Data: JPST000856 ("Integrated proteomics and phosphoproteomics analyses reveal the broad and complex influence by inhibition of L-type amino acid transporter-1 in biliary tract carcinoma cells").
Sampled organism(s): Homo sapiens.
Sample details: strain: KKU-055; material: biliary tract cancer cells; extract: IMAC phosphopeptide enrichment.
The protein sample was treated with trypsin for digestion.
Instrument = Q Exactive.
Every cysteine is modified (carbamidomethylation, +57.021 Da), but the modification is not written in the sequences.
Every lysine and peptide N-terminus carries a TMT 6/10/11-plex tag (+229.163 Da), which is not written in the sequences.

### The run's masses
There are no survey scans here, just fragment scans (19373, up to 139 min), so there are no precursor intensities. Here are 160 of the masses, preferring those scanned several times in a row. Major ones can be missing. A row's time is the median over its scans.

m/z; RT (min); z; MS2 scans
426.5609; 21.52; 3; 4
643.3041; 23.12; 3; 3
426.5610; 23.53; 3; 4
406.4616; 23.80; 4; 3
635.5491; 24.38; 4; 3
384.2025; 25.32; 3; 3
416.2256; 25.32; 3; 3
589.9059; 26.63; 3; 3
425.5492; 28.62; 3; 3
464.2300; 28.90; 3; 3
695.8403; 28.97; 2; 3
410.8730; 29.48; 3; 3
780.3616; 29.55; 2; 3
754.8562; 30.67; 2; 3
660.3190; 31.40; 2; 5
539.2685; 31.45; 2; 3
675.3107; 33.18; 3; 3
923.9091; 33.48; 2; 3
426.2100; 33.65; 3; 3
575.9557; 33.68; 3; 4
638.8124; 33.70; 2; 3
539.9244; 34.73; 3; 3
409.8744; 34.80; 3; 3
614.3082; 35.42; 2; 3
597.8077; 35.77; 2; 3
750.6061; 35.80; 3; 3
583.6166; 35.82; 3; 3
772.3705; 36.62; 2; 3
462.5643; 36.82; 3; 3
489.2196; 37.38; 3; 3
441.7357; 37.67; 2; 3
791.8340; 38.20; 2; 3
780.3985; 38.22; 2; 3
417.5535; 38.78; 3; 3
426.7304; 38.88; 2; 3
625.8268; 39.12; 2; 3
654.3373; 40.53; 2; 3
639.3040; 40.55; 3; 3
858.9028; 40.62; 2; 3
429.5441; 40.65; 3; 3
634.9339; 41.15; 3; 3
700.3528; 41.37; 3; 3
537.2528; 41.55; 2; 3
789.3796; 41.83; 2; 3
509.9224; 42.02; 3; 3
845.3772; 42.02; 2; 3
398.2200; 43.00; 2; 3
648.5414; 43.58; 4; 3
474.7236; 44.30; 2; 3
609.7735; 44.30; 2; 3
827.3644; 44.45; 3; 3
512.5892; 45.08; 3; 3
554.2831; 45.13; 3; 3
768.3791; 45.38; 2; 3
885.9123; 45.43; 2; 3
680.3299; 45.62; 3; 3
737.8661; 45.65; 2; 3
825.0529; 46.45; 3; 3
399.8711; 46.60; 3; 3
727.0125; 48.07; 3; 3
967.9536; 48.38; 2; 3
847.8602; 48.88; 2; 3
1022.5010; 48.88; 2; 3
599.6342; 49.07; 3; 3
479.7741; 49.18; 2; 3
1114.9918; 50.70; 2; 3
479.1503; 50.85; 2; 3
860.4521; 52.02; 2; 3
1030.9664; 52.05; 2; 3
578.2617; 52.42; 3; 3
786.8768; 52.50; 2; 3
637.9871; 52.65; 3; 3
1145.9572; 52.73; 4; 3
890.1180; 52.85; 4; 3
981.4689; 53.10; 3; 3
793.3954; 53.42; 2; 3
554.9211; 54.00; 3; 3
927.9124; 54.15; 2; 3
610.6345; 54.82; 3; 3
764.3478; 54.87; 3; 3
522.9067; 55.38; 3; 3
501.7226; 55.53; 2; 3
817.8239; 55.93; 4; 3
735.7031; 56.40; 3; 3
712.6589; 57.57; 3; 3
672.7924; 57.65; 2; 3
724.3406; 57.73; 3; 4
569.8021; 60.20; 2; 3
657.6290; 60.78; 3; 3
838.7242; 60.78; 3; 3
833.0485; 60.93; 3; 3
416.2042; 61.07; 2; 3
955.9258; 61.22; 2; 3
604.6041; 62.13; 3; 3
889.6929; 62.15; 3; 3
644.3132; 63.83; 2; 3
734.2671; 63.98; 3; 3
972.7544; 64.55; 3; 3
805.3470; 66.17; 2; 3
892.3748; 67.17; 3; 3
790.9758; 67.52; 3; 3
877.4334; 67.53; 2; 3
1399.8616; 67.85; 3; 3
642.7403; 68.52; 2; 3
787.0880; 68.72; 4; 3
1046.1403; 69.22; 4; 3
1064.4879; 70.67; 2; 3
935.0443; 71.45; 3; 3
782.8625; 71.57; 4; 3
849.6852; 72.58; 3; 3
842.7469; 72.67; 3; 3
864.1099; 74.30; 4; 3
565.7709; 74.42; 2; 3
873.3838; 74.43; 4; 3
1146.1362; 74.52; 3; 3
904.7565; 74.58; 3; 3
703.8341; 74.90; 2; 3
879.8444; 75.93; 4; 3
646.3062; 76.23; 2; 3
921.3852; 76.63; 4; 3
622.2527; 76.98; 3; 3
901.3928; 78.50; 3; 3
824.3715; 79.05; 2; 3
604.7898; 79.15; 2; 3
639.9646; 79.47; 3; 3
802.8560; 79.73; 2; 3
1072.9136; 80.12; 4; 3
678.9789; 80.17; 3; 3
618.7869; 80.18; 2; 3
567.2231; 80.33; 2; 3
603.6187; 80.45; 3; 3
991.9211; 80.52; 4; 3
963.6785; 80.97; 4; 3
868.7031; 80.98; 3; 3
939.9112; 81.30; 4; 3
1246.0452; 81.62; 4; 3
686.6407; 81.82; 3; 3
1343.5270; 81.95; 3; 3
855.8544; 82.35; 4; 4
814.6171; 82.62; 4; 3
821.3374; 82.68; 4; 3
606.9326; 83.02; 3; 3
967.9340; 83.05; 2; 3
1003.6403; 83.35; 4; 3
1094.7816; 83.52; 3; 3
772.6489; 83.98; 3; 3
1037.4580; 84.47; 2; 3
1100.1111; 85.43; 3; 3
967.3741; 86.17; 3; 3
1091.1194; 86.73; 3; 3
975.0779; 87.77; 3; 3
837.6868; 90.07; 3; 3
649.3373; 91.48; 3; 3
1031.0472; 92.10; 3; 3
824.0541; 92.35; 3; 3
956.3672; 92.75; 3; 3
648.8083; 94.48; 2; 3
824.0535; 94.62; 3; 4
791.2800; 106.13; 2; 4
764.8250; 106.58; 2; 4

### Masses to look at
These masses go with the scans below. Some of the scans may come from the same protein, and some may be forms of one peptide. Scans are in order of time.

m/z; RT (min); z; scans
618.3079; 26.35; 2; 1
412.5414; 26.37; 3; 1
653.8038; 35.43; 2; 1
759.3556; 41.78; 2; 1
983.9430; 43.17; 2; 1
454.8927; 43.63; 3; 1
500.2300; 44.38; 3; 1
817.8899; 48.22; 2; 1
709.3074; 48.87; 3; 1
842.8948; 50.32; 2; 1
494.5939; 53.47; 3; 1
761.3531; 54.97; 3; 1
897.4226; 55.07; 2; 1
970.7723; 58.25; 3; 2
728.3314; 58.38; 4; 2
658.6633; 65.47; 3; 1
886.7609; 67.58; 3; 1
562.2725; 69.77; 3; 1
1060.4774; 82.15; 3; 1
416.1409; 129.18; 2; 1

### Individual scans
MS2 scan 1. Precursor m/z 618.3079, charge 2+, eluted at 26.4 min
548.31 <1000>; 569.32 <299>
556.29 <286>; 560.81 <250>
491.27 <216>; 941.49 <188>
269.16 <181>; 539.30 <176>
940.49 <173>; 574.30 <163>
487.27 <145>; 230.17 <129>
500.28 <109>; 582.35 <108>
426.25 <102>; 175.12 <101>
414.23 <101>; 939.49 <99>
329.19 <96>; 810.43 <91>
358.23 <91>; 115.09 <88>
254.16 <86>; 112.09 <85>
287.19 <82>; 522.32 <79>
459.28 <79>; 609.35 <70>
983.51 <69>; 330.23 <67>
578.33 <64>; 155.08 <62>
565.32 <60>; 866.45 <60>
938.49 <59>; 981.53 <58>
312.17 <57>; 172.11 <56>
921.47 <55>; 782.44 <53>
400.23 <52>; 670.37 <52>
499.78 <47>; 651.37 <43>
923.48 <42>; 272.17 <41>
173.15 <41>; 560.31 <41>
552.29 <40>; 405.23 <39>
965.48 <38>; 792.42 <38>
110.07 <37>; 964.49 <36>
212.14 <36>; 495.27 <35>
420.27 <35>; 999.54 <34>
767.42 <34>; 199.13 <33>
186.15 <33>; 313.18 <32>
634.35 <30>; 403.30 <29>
Fragment ions: {"imm. R-NH3": 112.09, "y1+": 175.12, "intact tag": 230.17, "b1+": 287.19, "y3-NH3+": 312.17, "y3+": 329.19, "a2+": 330.23, "b2+": 358.23, "b6-H3PO4++": 405.23, "a3+": 459.28, "b3+": 487.27, "b4-H3PO4+": 556.29, "y5-NH3+": 565.32, "p-H3PO4++": 569.32, "y5+": 582.35, "y6-H3PO4+": 651.37}
Best match: GAES[Phospho]PRPGR
Confidence: confident
Protein: Isoform 2 of Antigen peptide transporter 1 (TAP1, Q03518-2)

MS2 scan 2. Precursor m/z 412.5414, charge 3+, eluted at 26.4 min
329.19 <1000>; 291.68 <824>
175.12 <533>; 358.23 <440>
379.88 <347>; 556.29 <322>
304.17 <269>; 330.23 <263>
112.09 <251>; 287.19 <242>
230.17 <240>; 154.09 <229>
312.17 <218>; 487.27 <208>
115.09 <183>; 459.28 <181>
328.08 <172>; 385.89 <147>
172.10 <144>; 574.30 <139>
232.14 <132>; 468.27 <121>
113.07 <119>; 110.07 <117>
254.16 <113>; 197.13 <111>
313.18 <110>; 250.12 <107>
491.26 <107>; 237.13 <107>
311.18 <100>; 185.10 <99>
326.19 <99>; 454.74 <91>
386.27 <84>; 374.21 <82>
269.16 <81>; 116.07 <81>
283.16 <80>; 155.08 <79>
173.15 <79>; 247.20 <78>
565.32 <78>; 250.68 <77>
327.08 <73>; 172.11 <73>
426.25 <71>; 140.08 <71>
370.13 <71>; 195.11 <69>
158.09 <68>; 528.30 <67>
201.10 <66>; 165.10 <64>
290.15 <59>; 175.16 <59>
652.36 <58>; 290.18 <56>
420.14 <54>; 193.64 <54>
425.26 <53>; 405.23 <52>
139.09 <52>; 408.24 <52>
Same neutral mass as scan 1, in a different charge state and at about the same time. Shared peaks include scan 1's b1+, b2+, b3+, y1+ and y3+.
Fragment ions: {"imm. R-NH3": 112.09, "int(PG)": 155.08, "y1-NH3+": 158.09, "y3++": 165.10, "y1+": 175.12, "intact tag": 230.17, "y2+": 232.14, "int(PR)": 254.16, "y5-NH3++": 283.16, "b1+": 287.19, "y5++": 291.68, "y3-H2O+": 311.18, "y3-NH3+": 312.17, "y6-H3PO4++": 326.19, "y3+": 329.19, "a2+": 330.23, "b2+": 358.23, "p-H3PO4+++": 379.88, "b6-H3PO4++": 405.23, "int(PRPG)": 408.24, "a3+": 459.28, "y4-NH3+": 468.27, "b3+": 487.27, "b4-H3PO4+": 556.29, "y5-NH3+": 565.32}
Best match: GAES[Phospho]PRPGR
Confidence: confident
Protein: Isoform 2 of Antigen peptide transporter 1 (TAP1, Q03518-2)

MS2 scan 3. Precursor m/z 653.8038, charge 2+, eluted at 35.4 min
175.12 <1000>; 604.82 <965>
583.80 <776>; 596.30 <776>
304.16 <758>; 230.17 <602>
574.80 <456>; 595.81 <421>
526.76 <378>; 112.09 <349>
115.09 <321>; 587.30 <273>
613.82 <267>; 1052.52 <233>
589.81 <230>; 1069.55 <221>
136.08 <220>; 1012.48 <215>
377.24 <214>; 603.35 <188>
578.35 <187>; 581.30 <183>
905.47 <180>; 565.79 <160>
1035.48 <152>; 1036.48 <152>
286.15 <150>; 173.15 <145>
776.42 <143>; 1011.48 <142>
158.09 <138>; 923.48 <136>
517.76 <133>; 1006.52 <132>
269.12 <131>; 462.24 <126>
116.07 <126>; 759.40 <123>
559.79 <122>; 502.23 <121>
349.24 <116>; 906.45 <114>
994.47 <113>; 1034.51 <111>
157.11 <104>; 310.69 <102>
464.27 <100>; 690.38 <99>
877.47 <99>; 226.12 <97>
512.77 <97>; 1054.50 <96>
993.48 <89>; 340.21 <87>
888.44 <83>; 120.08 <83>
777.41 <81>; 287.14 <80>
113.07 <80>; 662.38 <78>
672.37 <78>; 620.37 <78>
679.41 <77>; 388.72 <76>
Fragment ions: {"imm. R-NH3": 112.09, "imm. F": 120.08, "y1-H2O+": 157.11, "y1-NH3+": 158.09, "y1+": 175.12, "intact tag": 230.17, "y2-H2O+": 286.15, "y2-NH3+": 287.14, "y2+": 304.16, "a1+": 349.24, "b1+": 377.24, "b5-H3PO4++": 388.72, "b2+": 464.27, "b6++": 502.23, "b7-H3PO4++": 517.76, "b3-NH3+": 603.35, "p-H3PO4++": 604.82, "b3+": 620.37, "b4-NH3+": 690.38, "b5-H3PO4+": 776.42, "b6-H3PO4+": 905.47, "b7-H3PO4+": 1034.51}
Best match: FSRSS[Phospho]EER
Confidence: fairly confident
Alternative assignments: FSRS[Phospho]SEER (doubtful)
Protein: 3'-5' RNA nuclease TATDN2 (TATDN2, Q93075)

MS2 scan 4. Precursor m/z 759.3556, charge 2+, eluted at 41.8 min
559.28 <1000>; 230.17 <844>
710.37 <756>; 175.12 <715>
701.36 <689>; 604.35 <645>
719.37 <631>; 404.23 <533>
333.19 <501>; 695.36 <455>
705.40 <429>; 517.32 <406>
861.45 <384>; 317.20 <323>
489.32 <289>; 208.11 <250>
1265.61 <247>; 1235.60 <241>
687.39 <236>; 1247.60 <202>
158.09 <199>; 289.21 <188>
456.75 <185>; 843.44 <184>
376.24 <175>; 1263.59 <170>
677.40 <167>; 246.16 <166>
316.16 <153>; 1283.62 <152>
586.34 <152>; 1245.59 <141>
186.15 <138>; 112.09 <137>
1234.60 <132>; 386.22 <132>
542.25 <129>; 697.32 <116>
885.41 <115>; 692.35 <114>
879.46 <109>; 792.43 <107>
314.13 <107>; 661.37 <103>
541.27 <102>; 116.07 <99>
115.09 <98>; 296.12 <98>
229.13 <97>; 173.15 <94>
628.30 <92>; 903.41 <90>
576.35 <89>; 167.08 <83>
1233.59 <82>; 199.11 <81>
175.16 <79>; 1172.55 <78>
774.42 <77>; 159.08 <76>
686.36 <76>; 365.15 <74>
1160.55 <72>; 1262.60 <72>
Fragment ions: {"imm. R-NH3": 112.09, "y1-NH3+": 158.09, "int(SA)": 159.08, "y1+": 175.12, "y2-NH3+": 229.13, "intact tag": 230.17, "y2+": 246.16, "a1+": 289.21, "int(PES-H2O)": 296.12, "int(PES)": 314.13, "y3-NH3+": 316.16, "b1+": 317.20, "y3+": 333.19, "a2+": 376.24, "b2-H2O+": 386.22, "b2+": 404.23, "a3+": 489.32, "b3+": 517.32, "y5-H2O+": 541.27, "y5-NH3+": 542.25, "y5+": 559.28, "a4+": 576.35, "b4-H2O+": 586.34, "b4+": 604.35, "y6-H3PO4+": 628.30, "a5+": 677.40, "b5-H2O+": 687.39, "b5+": 705.40, "p-H3PO4++": 710.37, "b6-H2O+": 774.42, "b6+": 792.43, "b7-H3PO4+": 861.45, "y9-H3PO4+": 903.41}
Best match: SSLSTSS[Phospho]PESAR
Confidence: confident
Protein: PACRG-like protein (PACRGL, Q8N7B6)

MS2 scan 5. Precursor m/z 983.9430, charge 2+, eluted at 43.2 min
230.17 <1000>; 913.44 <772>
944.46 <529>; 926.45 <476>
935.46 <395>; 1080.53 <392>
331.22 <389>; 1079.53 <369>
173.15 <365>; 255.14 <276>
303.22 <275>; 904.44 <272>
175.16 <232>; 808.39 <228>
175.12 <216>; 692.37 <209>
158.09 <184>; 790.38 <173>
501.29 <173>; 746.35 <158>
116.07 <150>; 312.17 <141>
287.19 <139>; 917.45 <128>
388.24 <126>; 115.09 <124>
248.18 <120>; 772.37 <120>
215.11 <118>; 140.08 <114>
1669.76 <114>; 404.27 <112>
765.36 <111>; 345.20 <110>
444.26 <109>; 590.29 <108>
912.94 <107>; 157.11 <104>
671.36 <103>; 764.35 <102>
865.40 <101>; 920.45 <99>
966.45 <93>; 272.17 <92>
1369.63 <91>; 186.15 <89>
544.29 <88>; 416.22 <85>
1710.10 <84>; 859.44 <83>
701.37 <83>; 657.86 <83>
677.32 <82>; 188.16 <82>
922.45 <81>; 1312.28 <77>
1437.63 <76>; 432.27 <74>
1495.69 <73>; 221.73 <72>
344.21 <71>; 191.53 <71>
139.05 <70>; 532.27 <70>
Fragment ions: {"y1-H2O+": 157.11, "y1-NH3+": 158.09, "y1+": 175.12, "intact tag": 230.17, "y2-NH3+": 255.14, "y2+": 272.17, "a1+": 303.22, "y3-NH3+": 312.17, "b1+": 331.22, "a2+": 404.27, "y4+": 416.22, "b2+": 432.27, "b3-H3PO4+": 501.29, "y6+": 590.29, "y7+": 677.32, "y8-H2O+": 746.35, "y8+": 764.35, "b6-H3PO4+": 790.38, "y9+": 865.40, "y10+": 966.45, "y11+": 1079.53, "y11+ isotope": 1080.53, "y15-H3PO4+": 1437.63}
Best match: TTS[Phospho]SSDLTTSSSSSGPR
Confidence: tentative
Alternative assignments: TTSSS[Phospho]DLTTSSSSSGPR (doubtful); TTSS[Phospho]SDLTTSSSSSGPR (doubtful)
Protein: DDB1- and CUL4-associated factor 10 (DCAF10, Q5QP82)

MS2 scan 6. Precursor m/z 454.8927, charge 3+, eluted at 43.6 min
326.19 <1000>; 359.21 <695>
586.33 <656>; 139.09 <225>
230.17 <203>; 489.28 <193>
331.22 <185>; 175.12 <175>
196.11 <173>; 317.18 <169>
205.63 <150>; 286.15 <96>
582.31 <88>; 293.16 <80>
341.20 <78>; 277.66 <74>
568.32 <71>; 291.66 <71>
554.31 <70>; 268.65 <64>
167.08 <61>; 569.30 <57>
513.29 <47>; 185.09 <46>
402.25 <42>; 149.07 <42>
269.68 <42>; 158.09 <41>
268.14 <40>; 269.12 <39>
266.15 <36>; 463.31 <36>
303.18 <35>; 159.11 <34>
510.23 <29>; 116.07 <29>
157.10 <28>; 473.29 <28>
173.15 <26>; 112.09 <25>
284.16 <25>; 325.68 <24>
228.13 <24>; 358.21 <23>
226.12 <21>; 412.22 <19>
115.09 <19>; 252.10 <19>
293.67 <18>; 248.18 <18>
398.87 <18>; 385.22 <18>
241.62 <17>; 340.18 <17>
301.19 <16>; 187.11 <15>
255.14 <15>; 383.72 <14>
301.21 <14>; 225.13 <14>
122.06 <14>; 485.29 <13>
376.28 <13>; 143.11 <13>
Fragment ions: {"imm. R-NH3": 112.09, "int(PS-CO)": 157.10, "y1-NH3+": 158.09, "int(SV-CO)": 159.11, "int(PS-H2O)": 167.08, "y1+": 175.12, "int(PS)": 185.09, "int(SV)": 187.11, "int(VQ)": 228.13, "intact tag": 230.17, "int(PSV-H2O)": 266.15, "int(PSV)": 284.16, "y2-NH3+": 286.15, "y5++": 293.67, "y2+": 303.18, "a1+": 331.22, "b1+": 359.21, "y3-NH3+": 385.22, "y3+": 402.25, "int(PSVQ)": 412.22, "a3+": 485.29, "y4+": 489.28, "b3+": 513.29, "y5-H2O+": 568.32, "y5-NH3+": 569.30, "b4-H3PO4+": 582.31, "y5+": 586.33}
Best match: EPGS[Phospho]PPSVQR
Confidence: confident
Protein: Coiled-coil domain-containing protein 86 (CCDC86, Q9H6F5)

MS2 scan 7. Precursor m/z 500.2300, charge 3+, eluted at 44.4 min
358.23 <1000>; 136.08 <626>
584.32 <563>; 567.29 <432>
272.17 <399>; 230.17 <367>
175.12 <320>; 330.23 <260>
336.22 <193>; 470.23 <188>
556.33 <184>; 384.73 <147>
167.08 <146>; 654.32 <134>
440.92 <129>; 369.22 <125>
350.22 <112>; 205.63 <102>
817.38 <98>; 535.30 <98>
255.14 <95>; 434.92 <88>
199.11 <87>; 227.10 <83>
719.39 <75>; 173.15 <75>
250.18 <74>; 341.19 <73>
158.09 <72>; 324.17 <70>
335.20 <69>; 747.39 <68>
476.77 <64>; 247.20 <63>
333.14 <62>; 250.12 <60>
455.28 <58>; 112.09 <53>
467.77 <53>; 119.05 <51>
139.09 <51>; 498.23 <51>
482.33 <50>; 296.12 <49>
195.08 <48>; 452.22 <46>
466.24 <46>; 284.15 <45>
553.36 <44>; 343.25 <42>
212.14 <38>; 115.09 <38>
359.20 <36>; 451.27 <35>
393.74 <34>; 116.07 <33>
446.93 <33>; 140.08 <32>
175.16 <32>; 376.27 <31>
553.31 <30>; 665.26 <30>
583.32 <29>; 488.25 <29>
Fragment ions: {"imm. R-NH3": 112.09, "imm. Y": 136.08, "y1-NH3+": 158.09, "y1+": 175.12, "int(PE-CO)": 199.11, "int(PE)": 227.10, "intact tag": 230.17, "y2-NH3+": 255.14, "y2+": 272.17, "y5-H3PO4++": 284.15, "a1+": 330.23, "y5++": 333.14, "y3-H3PO4+": 341.19, "b1+": 358.23, "b2+": 455.28, "y4-H3PO4+": 470.23, "a3+": 556.33, "b3+": 584.32, "y6-H3PO4+": 654.32, "y5+": 665.26, "a4+": 719.39, "b4+": 747.39}
Best match: QPEYSPES[Phospho]PR
Confidence: confident
Protein: Coiled-coil domain-containing protein 86 (CCDC86, Q9H6F5)

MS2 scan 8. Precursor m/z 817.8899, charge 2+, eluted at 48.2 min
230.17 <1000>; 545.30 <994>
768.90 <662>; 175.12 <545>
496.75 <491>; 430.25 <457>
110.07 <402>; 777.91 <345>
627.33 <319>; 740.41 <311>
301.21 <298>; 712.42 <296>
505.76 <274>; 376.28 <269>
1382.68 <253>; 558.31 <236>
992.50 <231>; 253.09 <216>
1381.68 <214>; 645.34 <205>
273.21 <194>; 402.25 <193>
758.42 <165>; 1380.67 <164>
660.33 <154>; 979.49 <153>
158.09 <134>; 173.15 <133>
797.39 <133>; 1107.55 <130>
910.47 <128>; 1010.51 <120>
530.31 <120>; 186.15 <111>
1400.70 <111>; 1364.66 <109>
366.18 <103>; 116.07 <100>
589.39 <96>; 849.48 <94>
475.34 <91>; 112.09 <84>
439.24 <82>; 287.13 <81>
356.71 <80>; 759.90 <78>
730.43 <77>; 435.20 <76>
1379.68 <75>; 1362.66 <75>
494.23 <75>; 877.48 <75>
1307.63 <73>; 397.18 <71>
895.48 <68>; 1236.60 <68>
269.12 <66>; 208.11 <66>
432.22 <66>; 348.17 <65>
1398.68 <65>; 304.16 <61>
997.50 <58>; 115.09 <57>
Fragment ions: {"imm. H": 110.07, "imm. R-NH3": 112.09, "y1-NH3+": 158.09, "y1+": 175.12, "intact tag": 230.17, "int(HD)": 253.09, "a1+": 273.21, "y2-NH3+": 287.13, "b1+": 301.21, "y2+": 304.16, "int(LHD)": 366.18, "a2+": 402.25, "b2+": 430.25, "y3+": 432.22, "b6-H3PO4++": 439.24, "int(HDLQ)": 494.23, "b7-H3PO4++": 496.75, "a3+": 530.31, "y4+": 545.30, "b3+": 558.31, "b4-H3PO4+": 627.33, "y5+": 660.33, "b5-H3PO4+": 740.41, "p-H3PO4++": 768.90, "y6+": 797.39, "b6-H3PO4+": 877.48, "y7+": 910.47, "y8-H3PO4+": 979.49, "b7-H3PO4+": 992.50, "y9-H3PO4+": 1107.55, "y10-H3PO4+": 1236.60}
Best match: AEQS[Phospho]LHDLQER
Confidence: confident
Protein: Stromal interaction molecule 1 (STIM1, Q13586)

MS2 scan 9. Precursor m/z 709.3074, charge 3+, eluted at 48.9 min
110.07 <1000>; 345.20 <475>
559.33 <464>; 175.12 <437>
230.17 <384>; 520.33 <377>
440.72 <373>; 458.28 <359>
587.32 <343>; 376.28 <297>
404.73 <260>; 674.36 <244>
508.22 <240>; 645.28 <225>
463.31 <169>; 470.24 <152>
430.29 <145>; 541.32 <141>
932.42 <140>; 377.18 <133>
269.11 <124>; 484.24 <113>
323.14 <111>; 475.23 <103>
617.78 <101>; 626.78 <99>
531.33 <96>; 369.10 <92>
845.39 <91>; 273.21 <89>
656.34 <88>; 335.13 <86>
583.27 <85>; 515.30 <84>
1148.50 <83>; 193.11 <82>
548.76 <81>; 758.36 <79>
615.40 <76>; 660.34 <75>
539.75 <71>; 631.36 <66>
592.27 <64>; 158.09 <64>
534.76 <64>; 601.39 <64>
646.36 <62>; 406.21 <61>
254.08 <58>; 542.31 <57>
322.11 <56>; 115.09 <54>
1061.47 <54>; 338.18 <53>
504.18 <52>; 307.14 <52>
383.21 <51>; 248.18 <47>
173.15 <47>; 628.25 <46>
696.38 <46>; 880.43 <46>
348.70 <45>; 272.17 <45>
Fragment ions: {"imm. H": 110.07, "y1-NH3+": 158.09, "y1+": 175.12, "intact tag": 230.17, "int(HM)": 269.11, "y5++": 323.14, "int(SLH)": 338.18, "b1+": 345.20, "b4++": 348.70, "y3+": 377.18, "b5-H3PO4++": 383.21, "a2+": 430.29, "b6-H3PO4++": 440.72, "b2+": 458.28, "b7-H3PO4++": 484.24, "y4+": 508.22, "a3+": 531.33, "b3-H2O+": 541.32, "b8-H3PO4++": 548.76, "b3+": 559.33, "b9-H3PO4++": 592.27, "y5-NH3+": 628.25, "y5+": 645.28, "b4+": 696.38, "y6+": 758.36, "y7+": 845.39, "b6-H3PO4+": 880.43, "y8+": 932.42, "y9+": 1061.47, "y10+": 1148.50}
Best match: DLTHS[Phospho]DSESSLHMSDR
Confidence: confident
Protein: Stromal interaction molecule 1 (STIM1, Q13586)

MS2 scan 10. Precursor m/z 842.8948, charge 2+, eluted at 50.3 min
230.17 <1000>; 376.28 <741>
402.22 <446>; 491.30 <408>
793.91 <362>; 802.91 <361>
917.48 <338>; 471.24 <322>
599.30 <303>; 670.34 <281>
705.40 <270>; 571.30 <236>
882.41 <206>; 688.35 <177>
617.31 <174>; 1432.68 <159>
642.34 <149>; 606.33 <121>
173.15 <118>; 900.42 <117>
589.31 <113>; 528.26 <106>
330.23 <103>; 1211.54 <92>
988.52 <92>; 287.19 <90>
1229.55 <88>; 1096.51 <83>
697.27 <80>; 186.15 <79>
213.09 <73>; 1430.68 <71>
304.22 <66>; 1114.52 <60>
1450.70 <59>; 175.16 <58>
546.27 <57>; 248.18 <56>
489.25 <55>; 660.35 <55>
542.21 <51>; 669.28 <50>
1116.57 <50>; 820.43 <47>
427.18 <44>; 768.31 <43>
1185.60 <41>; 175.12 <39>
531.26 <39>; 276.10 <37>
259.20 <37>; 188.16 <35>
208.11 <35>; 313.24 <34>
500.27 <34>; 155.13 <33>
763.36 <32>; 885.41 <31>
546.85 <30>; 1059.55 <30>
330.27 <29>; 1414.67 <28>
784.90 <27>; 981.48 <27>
Fragment ions: {"int(PD)": 213.09, "intact tag": 230.17, "a1+": 259.20, "b1+": 287.19, "y1+": 376.28, "b2+": 402.22, "int(PDVD)": 427.18, "b3-H3PO4+": 471.24, "y2+": 491.30, "b4-H3PO4+": 528.26, "int(PDVDD)": 542.21, "b5-H3PO4+": 599.30, "y3+": 606.33, "a5+": 669.28, "b6-H3PO4+": 670.34, "b5+": 697.27, "y4+": 705.40, "b6+": 768.31, "p-H3PO4++": 793.91, "y5+": 820.43, "b8-H3PO4+": 882.41, "y6+": 917.48, "b9-H3PO4+": 981.48, "y7+": 988.52, "y8+": 1059.55, "b10-H3PO4+": 1096.51, "y9+": 1116.57, "y10-H3PO4+": 1185.60, "b11-H3PO4+": 1211.54}
Best match: GDS[Phospho]GAAPDVDDK
Confidence: confident
Protein: TP53-binding protein 1 (TP53BP1, Q12888)

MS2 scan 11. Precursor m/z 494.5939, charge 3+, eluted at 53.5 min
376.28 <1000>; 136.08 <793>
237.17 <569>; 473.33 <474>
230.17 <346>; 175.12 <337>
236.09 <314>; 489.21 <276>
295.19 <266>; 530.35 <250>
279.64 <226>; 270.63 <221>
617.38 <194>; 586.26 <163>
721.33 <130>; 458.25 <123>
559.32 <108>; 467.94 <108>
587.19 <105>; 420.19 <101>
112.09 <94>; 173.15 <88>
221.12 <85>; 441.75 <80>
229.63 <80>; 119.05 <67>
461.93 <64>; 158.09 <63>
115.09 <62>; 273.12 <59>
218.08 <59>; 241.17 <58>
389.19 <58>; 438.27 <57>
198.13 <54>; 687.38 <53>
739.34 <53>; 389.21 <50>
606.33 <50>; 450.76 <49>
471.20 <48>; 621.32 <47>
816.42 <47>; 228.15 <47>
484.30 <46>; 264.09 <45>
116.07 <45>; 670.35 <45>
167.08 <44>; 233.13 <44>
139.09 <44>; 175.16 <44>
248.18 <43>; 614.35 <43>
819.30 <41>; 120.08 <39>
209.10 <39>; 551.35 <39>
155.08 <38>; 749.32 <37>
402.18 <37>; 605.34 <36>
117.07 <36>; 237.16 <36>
Fragment ions: {"imm. R-NH3": 112.09, "y1-NH3+": 158.09, "y1+": 175.12, "b2-H3PO4++": 228.15, "intact tag": 230.17, "y2-NH3+": 273.12, "b4-H2O++": 389.19, "y3+": 389.21, "b6-H3PO4++": 441.75, "p-H3PO4+++": 461.93, "y5+": 559.32, "b9-H3PO4++": 605.34, "y6-NH3+": 670.35, "y6+": 687.38, "y7+": 816.42}
Best match: S[Phospho]RIEQGIVDR
Confidence: fairly confident
Protein: Volume-regulated anion channel subunit LRRC8A (LRRC8A, Q8IWT6)

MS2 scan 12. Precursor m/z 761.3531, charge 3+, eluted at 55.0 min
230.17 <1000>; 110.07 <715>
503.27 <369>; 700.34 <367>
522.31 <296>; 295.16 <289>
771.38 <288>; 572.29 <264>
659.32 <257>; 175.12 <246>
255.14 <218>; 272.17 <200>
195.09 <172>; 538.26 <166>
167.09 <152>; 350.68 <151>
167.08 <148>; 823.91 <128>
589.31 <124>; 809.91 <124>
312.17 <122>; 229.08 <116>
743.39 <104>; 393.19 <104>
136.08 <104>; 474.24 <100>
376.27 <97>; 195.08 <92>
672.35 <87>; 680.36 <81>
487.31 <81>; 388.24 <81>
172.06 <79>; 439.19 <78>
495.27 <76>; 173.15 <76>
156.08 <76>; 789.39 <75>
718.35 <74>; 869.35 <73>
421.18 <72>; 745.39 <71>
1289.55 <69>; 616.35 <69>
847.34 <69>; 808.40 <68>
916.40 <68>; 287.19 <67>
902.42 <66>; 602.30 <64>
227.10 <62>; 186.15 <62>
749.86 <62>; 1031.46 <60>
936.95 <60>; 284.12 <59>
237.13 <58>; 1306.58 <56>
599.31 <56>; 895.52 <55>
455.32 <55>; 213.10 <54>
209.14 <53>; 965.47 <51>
Fragment ions: {"imm. H": 110.07, "intact tag": 230.17, "y2-H2O+": 237.13, "y2+": 255.14, "int(PEG)": 284.12, "b1+": 287.19, "y3+": 312.17, "b2+": 388.24, "int(PEGH)": 421.18, "b3+": 503.27, "y5+": 538.26, "b4-H3PO4+": 572.29, "int(EEK)": 616.35, "b5-H3PO4+": 700.34, "int(EEEK)": 745.39, "b6-H3PO4+": 771.38, "b11-H3PO4++": 823.91, "b6+": 869.35, "y6+": 895.52, "b7-H3PO4+": 902.42, "b13-H3PO4++": 936.95, "b14-H3PO4++": 965.47, "b8-H3PO4+": 1031.46, "b10-H3PO4+": 1289.55}
Best match: GTDS[Phospho]QAMEEEKPEGHV
Confidence: confident
Protein: Peptidyl-prolyl cis-trans isomerase FKBP5 (FKBP5, Q13451)

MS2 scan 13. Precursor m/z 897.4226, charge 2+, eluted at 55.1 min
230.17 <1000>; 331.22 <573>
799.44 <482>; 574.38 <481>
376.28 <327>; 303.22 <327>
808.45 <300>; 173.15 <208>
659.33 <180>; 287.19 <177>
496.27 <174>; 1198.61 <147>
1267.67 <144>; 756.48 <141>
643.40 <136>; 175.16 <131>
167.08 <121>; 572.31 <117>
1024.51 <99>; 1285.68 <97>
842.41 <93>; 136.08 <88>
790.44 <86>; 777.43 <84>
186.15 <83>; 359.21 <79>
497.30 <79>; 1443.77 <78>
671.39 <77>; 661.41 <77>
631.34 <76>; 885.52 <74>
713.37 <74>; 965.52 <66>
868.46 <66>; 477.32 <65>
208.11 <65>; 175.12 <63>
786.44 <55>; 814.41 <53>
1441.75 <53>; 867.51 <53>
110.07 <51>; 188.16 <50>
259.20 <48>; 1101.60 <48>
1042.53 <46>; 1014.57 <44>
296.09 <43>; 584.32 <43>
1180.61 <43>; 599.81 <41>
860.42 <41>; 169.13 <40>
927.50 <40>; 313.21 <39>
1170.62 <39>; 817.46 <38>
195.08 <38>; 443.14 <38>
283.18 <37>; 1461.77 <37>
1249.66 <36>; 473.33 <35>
Fragment ions: {"intact tag": 230.17, "a1+": 303.22, "b1+": 331.22, "y1+": 376.28, "y2+": 477.32, "b3-H3PO4+": 497.30, "y3+": 574.38, "b4-H3PO4+": 584.32, "y4-H3PO4+": 643.40, "b5-H3PO4+": 713.37, "y5-H3PO4+": 756.48, "b6-H3PO4+": 842.41, "y6-H3PO4+": 885.52, "y7-H3PO4+": 1014.57, "y8-H3PO4+": 1101.60}
Best match: TPS[Phospho]SEEIS[Phospho]PTK
Confidence: leaning
Alternative assignments: T[Phospho]PSSEEIS[Phospho]PTK (doubtful)
Protein: RalA-binding protein 1 (RALBP1, Q15311)

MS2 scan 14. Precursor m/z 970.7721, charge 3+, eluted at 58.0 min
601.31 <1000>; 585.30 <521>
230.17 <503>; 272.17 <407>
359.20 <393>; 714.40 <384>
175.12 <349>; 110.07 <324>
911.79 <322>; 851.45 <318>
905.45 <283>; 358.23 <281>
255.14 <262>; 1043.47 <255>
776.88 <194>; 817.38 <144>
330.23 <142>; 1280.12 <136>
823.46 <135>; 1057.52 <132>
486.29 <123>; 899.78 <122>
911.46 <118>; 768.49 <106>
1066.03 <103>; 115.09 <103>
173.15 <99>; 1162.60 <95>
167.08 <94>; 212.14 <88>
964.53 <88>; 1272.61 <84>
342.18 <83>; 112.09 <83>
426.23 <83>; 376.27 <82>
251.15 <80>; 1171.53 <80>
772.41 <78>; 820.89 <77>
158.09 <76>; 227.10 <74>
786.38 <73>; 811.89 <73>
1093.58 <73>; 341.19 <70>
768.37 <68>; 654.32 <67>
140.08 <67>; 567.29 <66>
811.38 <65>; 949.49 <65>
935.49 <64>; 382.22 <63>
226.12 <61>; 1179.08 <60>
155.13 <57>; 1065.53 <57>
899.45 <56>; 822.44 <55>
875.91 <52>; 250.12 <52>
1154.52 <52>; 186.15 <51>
Compared with scan 7, this peptide measures about 1411.63 Da heavier. The peaks in common include that scan's b1+, y1+ and y2+.
Fragment ions: {"imm. H": 110.07, "imm. R-NH3": 112.09, "y1-NH3+": 158.09, "y1+": 175.12, "int(PQ)": 226.12, "int(PE)": 227.10, "intact tag": 230.17, "int(LH)": 251.15, "y2-NH3+": 255.14, "y2+": 272.17, "a1+": 330.23, "y3-H2O+": 341.19, "y3-NH3+": 342.18, "b1+": 358.23, "y3+": 359.20, "int(PQR)": 382.22, "b5++": 426.23, "b2+": 486.29, "y5-H2O+": 567.29, "y5+": 585.30, "b3+": 601.31, "y6-H3PO4+": 654.32, "b4+": 714.40, "b11-H3PO4++": 772.41, "y13-H3PO4++": 776.88, "y7-H3PO4+": 817.38, "a5+": 823.46, "b5+": 851.45, "b14-H3PO4++": 949.49, "b6+": 964.53, "y9-H3PO4+": 1043.47, "b7+": 1093.58, "b8-H3PO4+": 1162.60, "y10-H3PO4+": 1171.53}
Best match: QQDLHLES[Phospho]PQRQPEYS[Phospho]PESPR
Confidence: confident
Protein: Coiled-coil domain-containing protein 86 (CCDC86, Q9H6F5)

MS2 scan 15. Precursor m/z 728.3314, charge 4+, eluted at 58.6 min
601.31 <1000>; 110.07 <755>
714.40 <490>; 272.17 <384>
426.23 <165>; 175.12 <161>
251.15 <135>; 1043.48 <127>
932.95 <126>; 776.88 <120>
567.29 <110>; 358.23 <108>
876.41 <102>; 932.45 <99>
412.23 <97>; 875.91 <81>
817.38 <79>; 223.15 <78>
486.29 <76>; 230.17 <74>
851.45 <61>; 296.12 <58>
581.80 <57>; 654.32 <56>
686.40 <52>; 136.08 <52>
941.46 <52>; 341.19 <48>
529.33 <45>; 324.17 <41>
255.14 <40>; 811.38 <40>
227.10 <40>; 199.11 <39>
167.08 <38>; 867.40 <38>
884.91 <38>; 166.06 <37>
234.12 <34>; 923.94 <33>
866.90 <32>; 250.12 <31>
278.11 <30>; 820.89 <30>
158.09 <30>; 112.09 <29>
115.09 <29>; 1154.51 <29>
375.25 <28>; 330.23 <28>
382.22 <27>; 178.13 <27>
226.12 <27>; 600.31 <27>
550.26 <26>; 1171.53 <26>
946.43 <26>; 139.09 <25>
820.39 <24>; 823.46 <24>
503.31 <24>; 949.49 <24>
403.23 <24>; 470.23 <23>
The same neutral mass as scan 14, in a different charge state. A modification may sit on another residue here, which would move the fragments between the two sites. The peaks in common include that scan's b1+, b2+, b3+, b4+, b5+, b5++, y1+ and y2+.
Fragment ions: {"imm. H": 110.07, "imm. R-NH3": 112.09, "imm. Y": 136.08, "y1-NH3+": 158.09, "y1+": 175.12, "int(PE-CO)": 199.11, "int(LH-CO)": 223.15, "int(PQ)": 226.12, "int(PE)": 227.10, "intact tag": 230.17, "int(LH)": 251.15, "y2-NH3+": 255.14, "y2+": 272.17, "a1+": 330.23, "y3-H3PO4+": 341.19, "b1+": 358.23, "int(PQR)": 382.22, "b5++": 426.23, "y4-H3PO4+": 470.23, "b2+": 486.29, "y5-H3PO4+": 567.29, "b8-H3PO4++": 581.80, "b3+": 601.31, "y6-H3PO4+": 654.32, "a4+": 686.40, "b4+": 714.40, "y13-H3PO4++": 776.88, "y7-H3PO4+": 817.38, "a5+": 823.46, "b5+": 851.45, "y8-H3PO4+": 946.43, "b14-H3PO4++": 949.49, "y9-H3PO4+": 1043.48, "y10-H3PO4+": 1171.53}
Best match: QQDLHLES[Phospho]PQRQPEYSPES[Phospho]PR
Confidence: confident
Protein: Coiled-coil domain-containing protein 86 (CCDC86, Q9H6F5)

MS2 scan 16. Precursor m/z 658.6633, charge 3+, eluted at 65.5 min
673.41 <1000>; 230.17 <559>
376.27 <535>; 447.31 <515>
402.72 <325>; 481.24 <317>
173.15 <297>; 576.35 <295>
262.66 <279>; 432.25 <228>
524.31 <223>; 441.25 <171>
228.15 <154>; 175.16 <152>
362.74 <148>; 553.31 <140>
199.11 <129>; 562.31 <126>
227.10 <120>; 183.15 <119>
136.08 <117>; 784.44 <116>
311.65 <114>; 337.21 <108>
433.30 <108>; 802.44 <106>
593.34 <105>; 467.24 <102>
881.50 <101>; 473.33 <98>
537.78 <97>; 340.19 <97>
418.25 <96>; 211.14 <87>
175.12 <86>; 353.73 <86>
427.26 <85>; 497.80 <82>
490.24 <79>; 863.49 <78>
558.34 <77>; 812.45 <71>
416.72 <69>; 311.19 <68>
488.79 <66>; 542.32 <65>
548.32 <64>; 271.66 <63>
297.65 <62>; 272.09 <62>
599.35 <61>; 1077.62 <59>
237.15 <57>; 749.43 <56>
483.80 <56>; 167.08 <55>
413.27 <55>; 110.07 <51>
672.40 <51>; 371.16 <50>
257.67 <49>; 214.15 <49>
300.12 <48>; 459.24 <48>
Fragment ions: {"b2-H3PO4++": 228.15, "intact tag": 230.17, "b3-H3PO4++": 311.65, "y4++": 337.21, "int(PLE)": 340.19, "y1+": 376.27, "b5-H3PO4++": 416.72, "y2+": 447.31, "b6-H3PO4++": 481.24, "b7-H3PO4++": 537.78, "y3-H2O+": 558.34, "y3+": 576.35, "y4+": 673.41, "y5-H2O+": 784.44, "y5+": 802.44}
Best match: S[Phospho]RS[Phospho]PLELEPEAK
Confidence: confident
Protein: DNA damage-binding protein 2 (DDB2, Q92466)

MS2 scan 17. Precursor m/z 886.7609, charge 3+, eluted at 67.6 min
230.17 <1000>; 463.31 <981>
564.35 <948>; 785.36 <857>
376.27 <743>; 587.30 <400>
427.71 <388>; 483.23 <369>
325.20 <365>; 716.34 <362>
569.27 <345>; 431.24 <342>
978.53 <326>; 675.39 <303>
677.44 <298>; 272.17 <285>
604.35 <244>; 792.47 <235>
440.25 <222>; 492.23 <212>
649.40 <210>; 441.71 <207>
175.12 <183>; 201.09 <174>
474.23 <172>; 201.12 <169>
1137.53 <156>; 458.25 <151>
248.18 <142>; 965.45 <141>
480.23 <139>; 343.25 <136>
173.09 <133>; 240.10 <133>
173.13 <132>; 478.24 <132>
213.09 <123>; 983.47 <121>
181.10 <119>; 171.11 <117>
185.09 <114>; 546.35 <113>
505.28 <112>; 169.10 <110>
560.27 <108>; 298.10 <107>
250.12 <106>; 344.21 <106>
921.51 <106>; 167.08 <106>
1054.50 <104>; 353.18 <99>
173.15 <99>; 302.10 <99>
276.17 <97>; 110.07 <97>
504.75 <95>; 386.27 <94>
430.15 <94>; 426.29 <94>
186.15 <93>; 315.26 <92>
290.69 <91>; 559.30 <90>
Fragment ions: {"int(VA)": 171.11, "int(TA)": 173.09, "int(TV-CO)": 173.13, "int(AE)": 201.09, "int(TV)": 201.12, "intact tag": 230.17, "int(GED)": 302.10, "b1+": 344.21, "y1+": 376.27, "int(QGED)": 430.15, "b2-H2O+": 440.25, "b2+": 458.25, "y2+": 463.31, "y3-H2O+": 546.35, "a3+": 559.30, "y3+": 564.35, "b3+": 587.30, "y4+": 677.44, "b4+": 716.34, "b5-H3PO4+": 785.36, "y5+": 792.47, "y6+": 921.51, "y7+": 978.53, "b7-H3PO4+": 983.47, "b8-H3PO4+": 1054.50}
Best match: NNEES[Phospho]PTATVAEQGEDITSK
Confidence: confident
Protein: Peptidyl-prolyl cis-trans isomerase FKBP5 (FKBP5, Q13451)

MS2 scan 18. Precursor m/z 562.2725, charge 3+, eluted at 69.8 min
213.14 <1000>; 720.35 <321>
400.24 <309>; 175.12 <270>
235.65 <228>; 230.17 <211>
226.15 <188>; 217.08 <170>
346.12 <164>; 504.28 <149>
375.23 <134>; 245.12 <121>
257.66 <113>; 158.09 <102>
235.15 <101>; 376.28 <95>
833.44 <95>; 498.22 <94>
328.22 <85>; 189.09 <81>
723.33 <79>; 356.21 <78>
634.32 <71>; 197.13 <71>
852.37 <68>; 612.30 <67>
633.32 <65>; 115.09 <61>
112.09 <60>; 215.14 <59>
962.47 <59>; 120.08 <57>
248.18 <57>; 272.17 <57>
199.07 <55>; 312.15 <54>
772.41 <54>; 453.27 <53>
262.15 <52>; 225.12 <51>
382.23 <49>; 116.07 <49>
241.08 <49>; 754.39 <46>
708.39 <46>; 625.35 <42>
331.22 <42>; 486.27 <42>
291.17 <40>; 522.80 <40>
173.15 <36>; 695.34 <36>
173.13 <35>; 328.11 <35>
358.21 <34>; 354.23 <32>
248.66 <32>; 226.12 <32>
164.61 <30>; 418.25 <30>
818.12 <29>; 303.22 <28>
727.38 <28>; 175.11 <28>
Fragment ions: {"imm. R-NH3": 112.09, "y1-NH3+": 158.09, "y1+": 175.12, "intact tag": 230.17, "y2-NH3+": 245.12, "y2+": 262.15, "a1+": 303.22, "int(SEE-H2O)": 328.11, "b1+": 331.22, "int(SEE)": 346.12, "y3-NH3+": 358.21, "y3+": 375.23, "b2-H3PO4+": 400.24, "y4-H2O+": 486.27, "b2+": 498.22, "y4+": 504.28, "b4-H3PO4+": 625.35, "y5+": 633.32, "a4+": 695.34, "y6+": 720.35, "b4+": 723.33, "b5-H3PO4+": 754.39, "y7+": 833.44, "b5+": 852.37, "y8+": 962.47}
Best match: TS[Phospho]PQELSEELSR
Confidence: confident
Protein: E3 ubiquitin-protein ligase NEDD4-like (NEDD4L, Q96PU5)

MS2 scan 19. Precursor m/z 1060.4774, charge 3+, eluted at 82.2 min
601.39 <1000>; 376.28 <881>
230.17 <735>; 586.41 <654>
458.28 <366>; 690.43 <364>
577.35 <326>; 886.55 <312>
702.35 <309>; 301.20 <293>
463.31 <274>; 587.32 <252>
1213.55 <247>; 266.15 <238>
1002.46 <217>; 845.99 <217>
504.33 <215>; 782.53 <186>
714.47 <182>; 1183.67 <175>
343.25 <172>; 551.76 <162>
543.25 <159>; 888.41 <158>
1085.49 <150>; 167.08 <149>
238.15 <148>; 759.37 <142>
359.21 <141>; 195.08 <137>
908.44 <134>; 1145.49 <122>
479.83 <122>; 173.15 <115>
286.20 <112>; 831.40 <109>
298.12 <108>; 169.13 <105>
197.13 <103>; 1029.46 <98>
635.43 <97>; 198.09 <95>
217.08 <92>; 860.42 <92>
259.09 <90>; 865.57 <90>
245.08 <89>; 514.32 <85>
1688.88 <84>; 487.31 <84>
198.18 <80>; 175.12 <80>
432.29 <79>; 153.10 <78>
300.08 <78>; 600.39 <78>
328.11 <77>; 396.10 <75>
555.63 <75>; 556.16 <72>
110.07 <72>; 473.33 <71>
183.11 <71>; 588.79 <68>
Fragment ions: {"intact tag": 230.17, "b1+": 343.25, "y1+": 376.28, "int(PMS[Phospho])": 396.10, "b2+": 458.28, "y2+": 463.31, "y3+": 577.35, "b3+": 587.32, "y4+": 690.43, "b4+": 702.35, "b5+": 759.37, "a6+": 860.42, "y6+": 886.55, "b6+": 888.41, "b7+": 1002.46, "b8-H3PO4+": 1085.49, "y9-H3PO4+": 1183.67, "b9-H3PO4+": 1213.55}
Best match: IDEDGENT[Phospho]QIEDTEPMS[Phospho]PVLNSK
Confidence: fairly confident
Protein: TP53-binding protein 1 (TP53BP1, Q12888)

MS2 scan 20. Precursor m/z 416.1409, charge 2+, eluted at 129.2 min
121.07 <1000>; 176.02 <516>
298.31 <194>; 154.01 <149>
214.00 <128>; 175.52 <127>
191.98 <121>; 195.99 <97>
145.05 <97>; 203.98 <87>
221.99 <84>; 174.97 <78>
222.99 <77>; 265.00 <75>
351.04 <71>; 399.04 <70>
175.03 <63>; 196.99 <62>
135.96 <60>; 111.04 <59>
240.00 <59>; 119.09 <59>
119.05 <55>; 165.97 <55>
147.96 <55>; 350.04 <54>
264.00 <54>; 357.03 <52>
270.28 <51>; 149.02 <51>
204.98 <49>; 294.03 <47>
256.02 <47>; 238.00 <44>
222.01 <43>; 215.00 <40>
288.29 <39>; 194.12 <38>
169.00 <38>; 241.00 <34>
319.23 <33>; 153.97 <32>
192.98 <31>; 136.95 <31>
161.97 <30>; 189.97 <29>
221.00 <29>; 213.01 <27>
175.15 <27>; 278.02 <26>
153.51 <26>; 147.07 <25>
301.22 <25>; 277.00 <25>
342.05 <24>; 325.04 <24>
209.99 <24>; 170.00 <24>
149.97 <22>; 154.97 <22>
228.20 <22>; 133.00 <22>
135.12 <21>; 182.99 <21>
Fragment ions: none
Best match: unidentified

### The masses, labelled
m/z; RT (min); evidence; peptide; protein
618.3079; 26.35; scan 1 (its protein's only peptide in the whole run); GAES[Phospho]PRPGR; TAP1 (rests on one peptide)
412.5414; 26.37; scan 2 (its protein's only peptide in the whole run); GAES[Phospho]PRPGR; TAP1 (rests on one peptide)
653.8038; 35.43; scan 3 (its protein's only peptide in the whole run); FSRSS[Phospho]EER (site uncertain); TATDN2 (rests on one peptide)
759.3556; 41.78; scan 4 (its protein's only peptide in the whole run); SSLSTSS[Phospho]PESAR; PACRGL (rests on one peptide)
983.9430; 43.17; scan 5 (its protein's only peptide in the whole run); TTS[Phospho]SSDLTTSSSSSGPR (site uncertain); DCAF10 (rests on one peptide)
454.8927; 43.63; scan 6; EPGS[Phospho]PPSVQR; CCDC86
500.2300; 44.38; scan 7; QPEYSPES[Phospho]PR; CCDC86
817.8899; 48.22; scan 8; AEQS[Phospho]LHDLQER; STIM1
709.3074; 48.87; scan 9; DLTHS[Phospho]DSESSLHMSDR; STIM1
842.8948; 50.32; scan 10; GDS[Phospho]GAAPDVDDK; TP53BP1
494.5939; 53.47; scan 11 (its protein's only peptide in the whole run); S[Phospho]RIEQGIVDR; LRRC8A (rests on one peptide)
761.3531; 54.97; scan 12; GTDS[Phospho]QAMEEEKPEGHV; FKBP5
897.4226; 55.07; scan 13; TPS[Phospho]SEEIS[Phospho]PTK (site uncertain); RALBP1
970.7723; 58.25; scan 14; QQDLHLES[Phospho]PQRQPEYS[Phospho]PESPR; CCDC86
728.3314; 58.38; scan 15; QQDLHLES[Phospho]PQRQPEYSPES[Phospho]PR; CCDC86
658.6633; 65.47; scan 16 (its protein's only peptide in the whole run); S[Phospho]RS[Phospho]PLELEPEAK; DDB2 (rests on one peptide)
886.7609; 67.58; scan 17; NNEES[Phospho]PTATVAEQGEDITSK; FKBP5
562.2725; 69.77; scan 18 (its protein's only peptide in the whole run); TS[Phospho]PQELSEELSR; NEDD4L (rests on one peptide)
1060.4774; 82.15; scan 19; IDEDGENT[Phospho]QIEDTEPMS[Phospho]PVLNSK; TP53BP1
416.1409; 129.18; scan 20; not assigned; -

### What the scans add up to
- Scans 6, 7, 14 and 15: 3 peptides of Coiled-coil domain-containing protein 86 (CCDC86, Q9H6F5). These scans cover residues 44-53 and 95-115 of its 360 residues.
- Scans 8 and 9: 2 peptides of Stromal interaction molecule 1 (STIM1, Q13586). These scans cover residues 254-264 and 515-530 of its 685 residues.
- Scans 10 and 19: 2 peptides of TP53-binding protein 1 (TP53BP1, Q12888). These scans cover residues 536-558 and 973-984 of its 1972 residues.
- Scans 12 and 17: 2 peptides of Peptidyl-prolyl cis-trans isomerase FKBP5 (FKBP5, Q13451). These scans cover residues 9-28 and 442-457 of its 457 residues.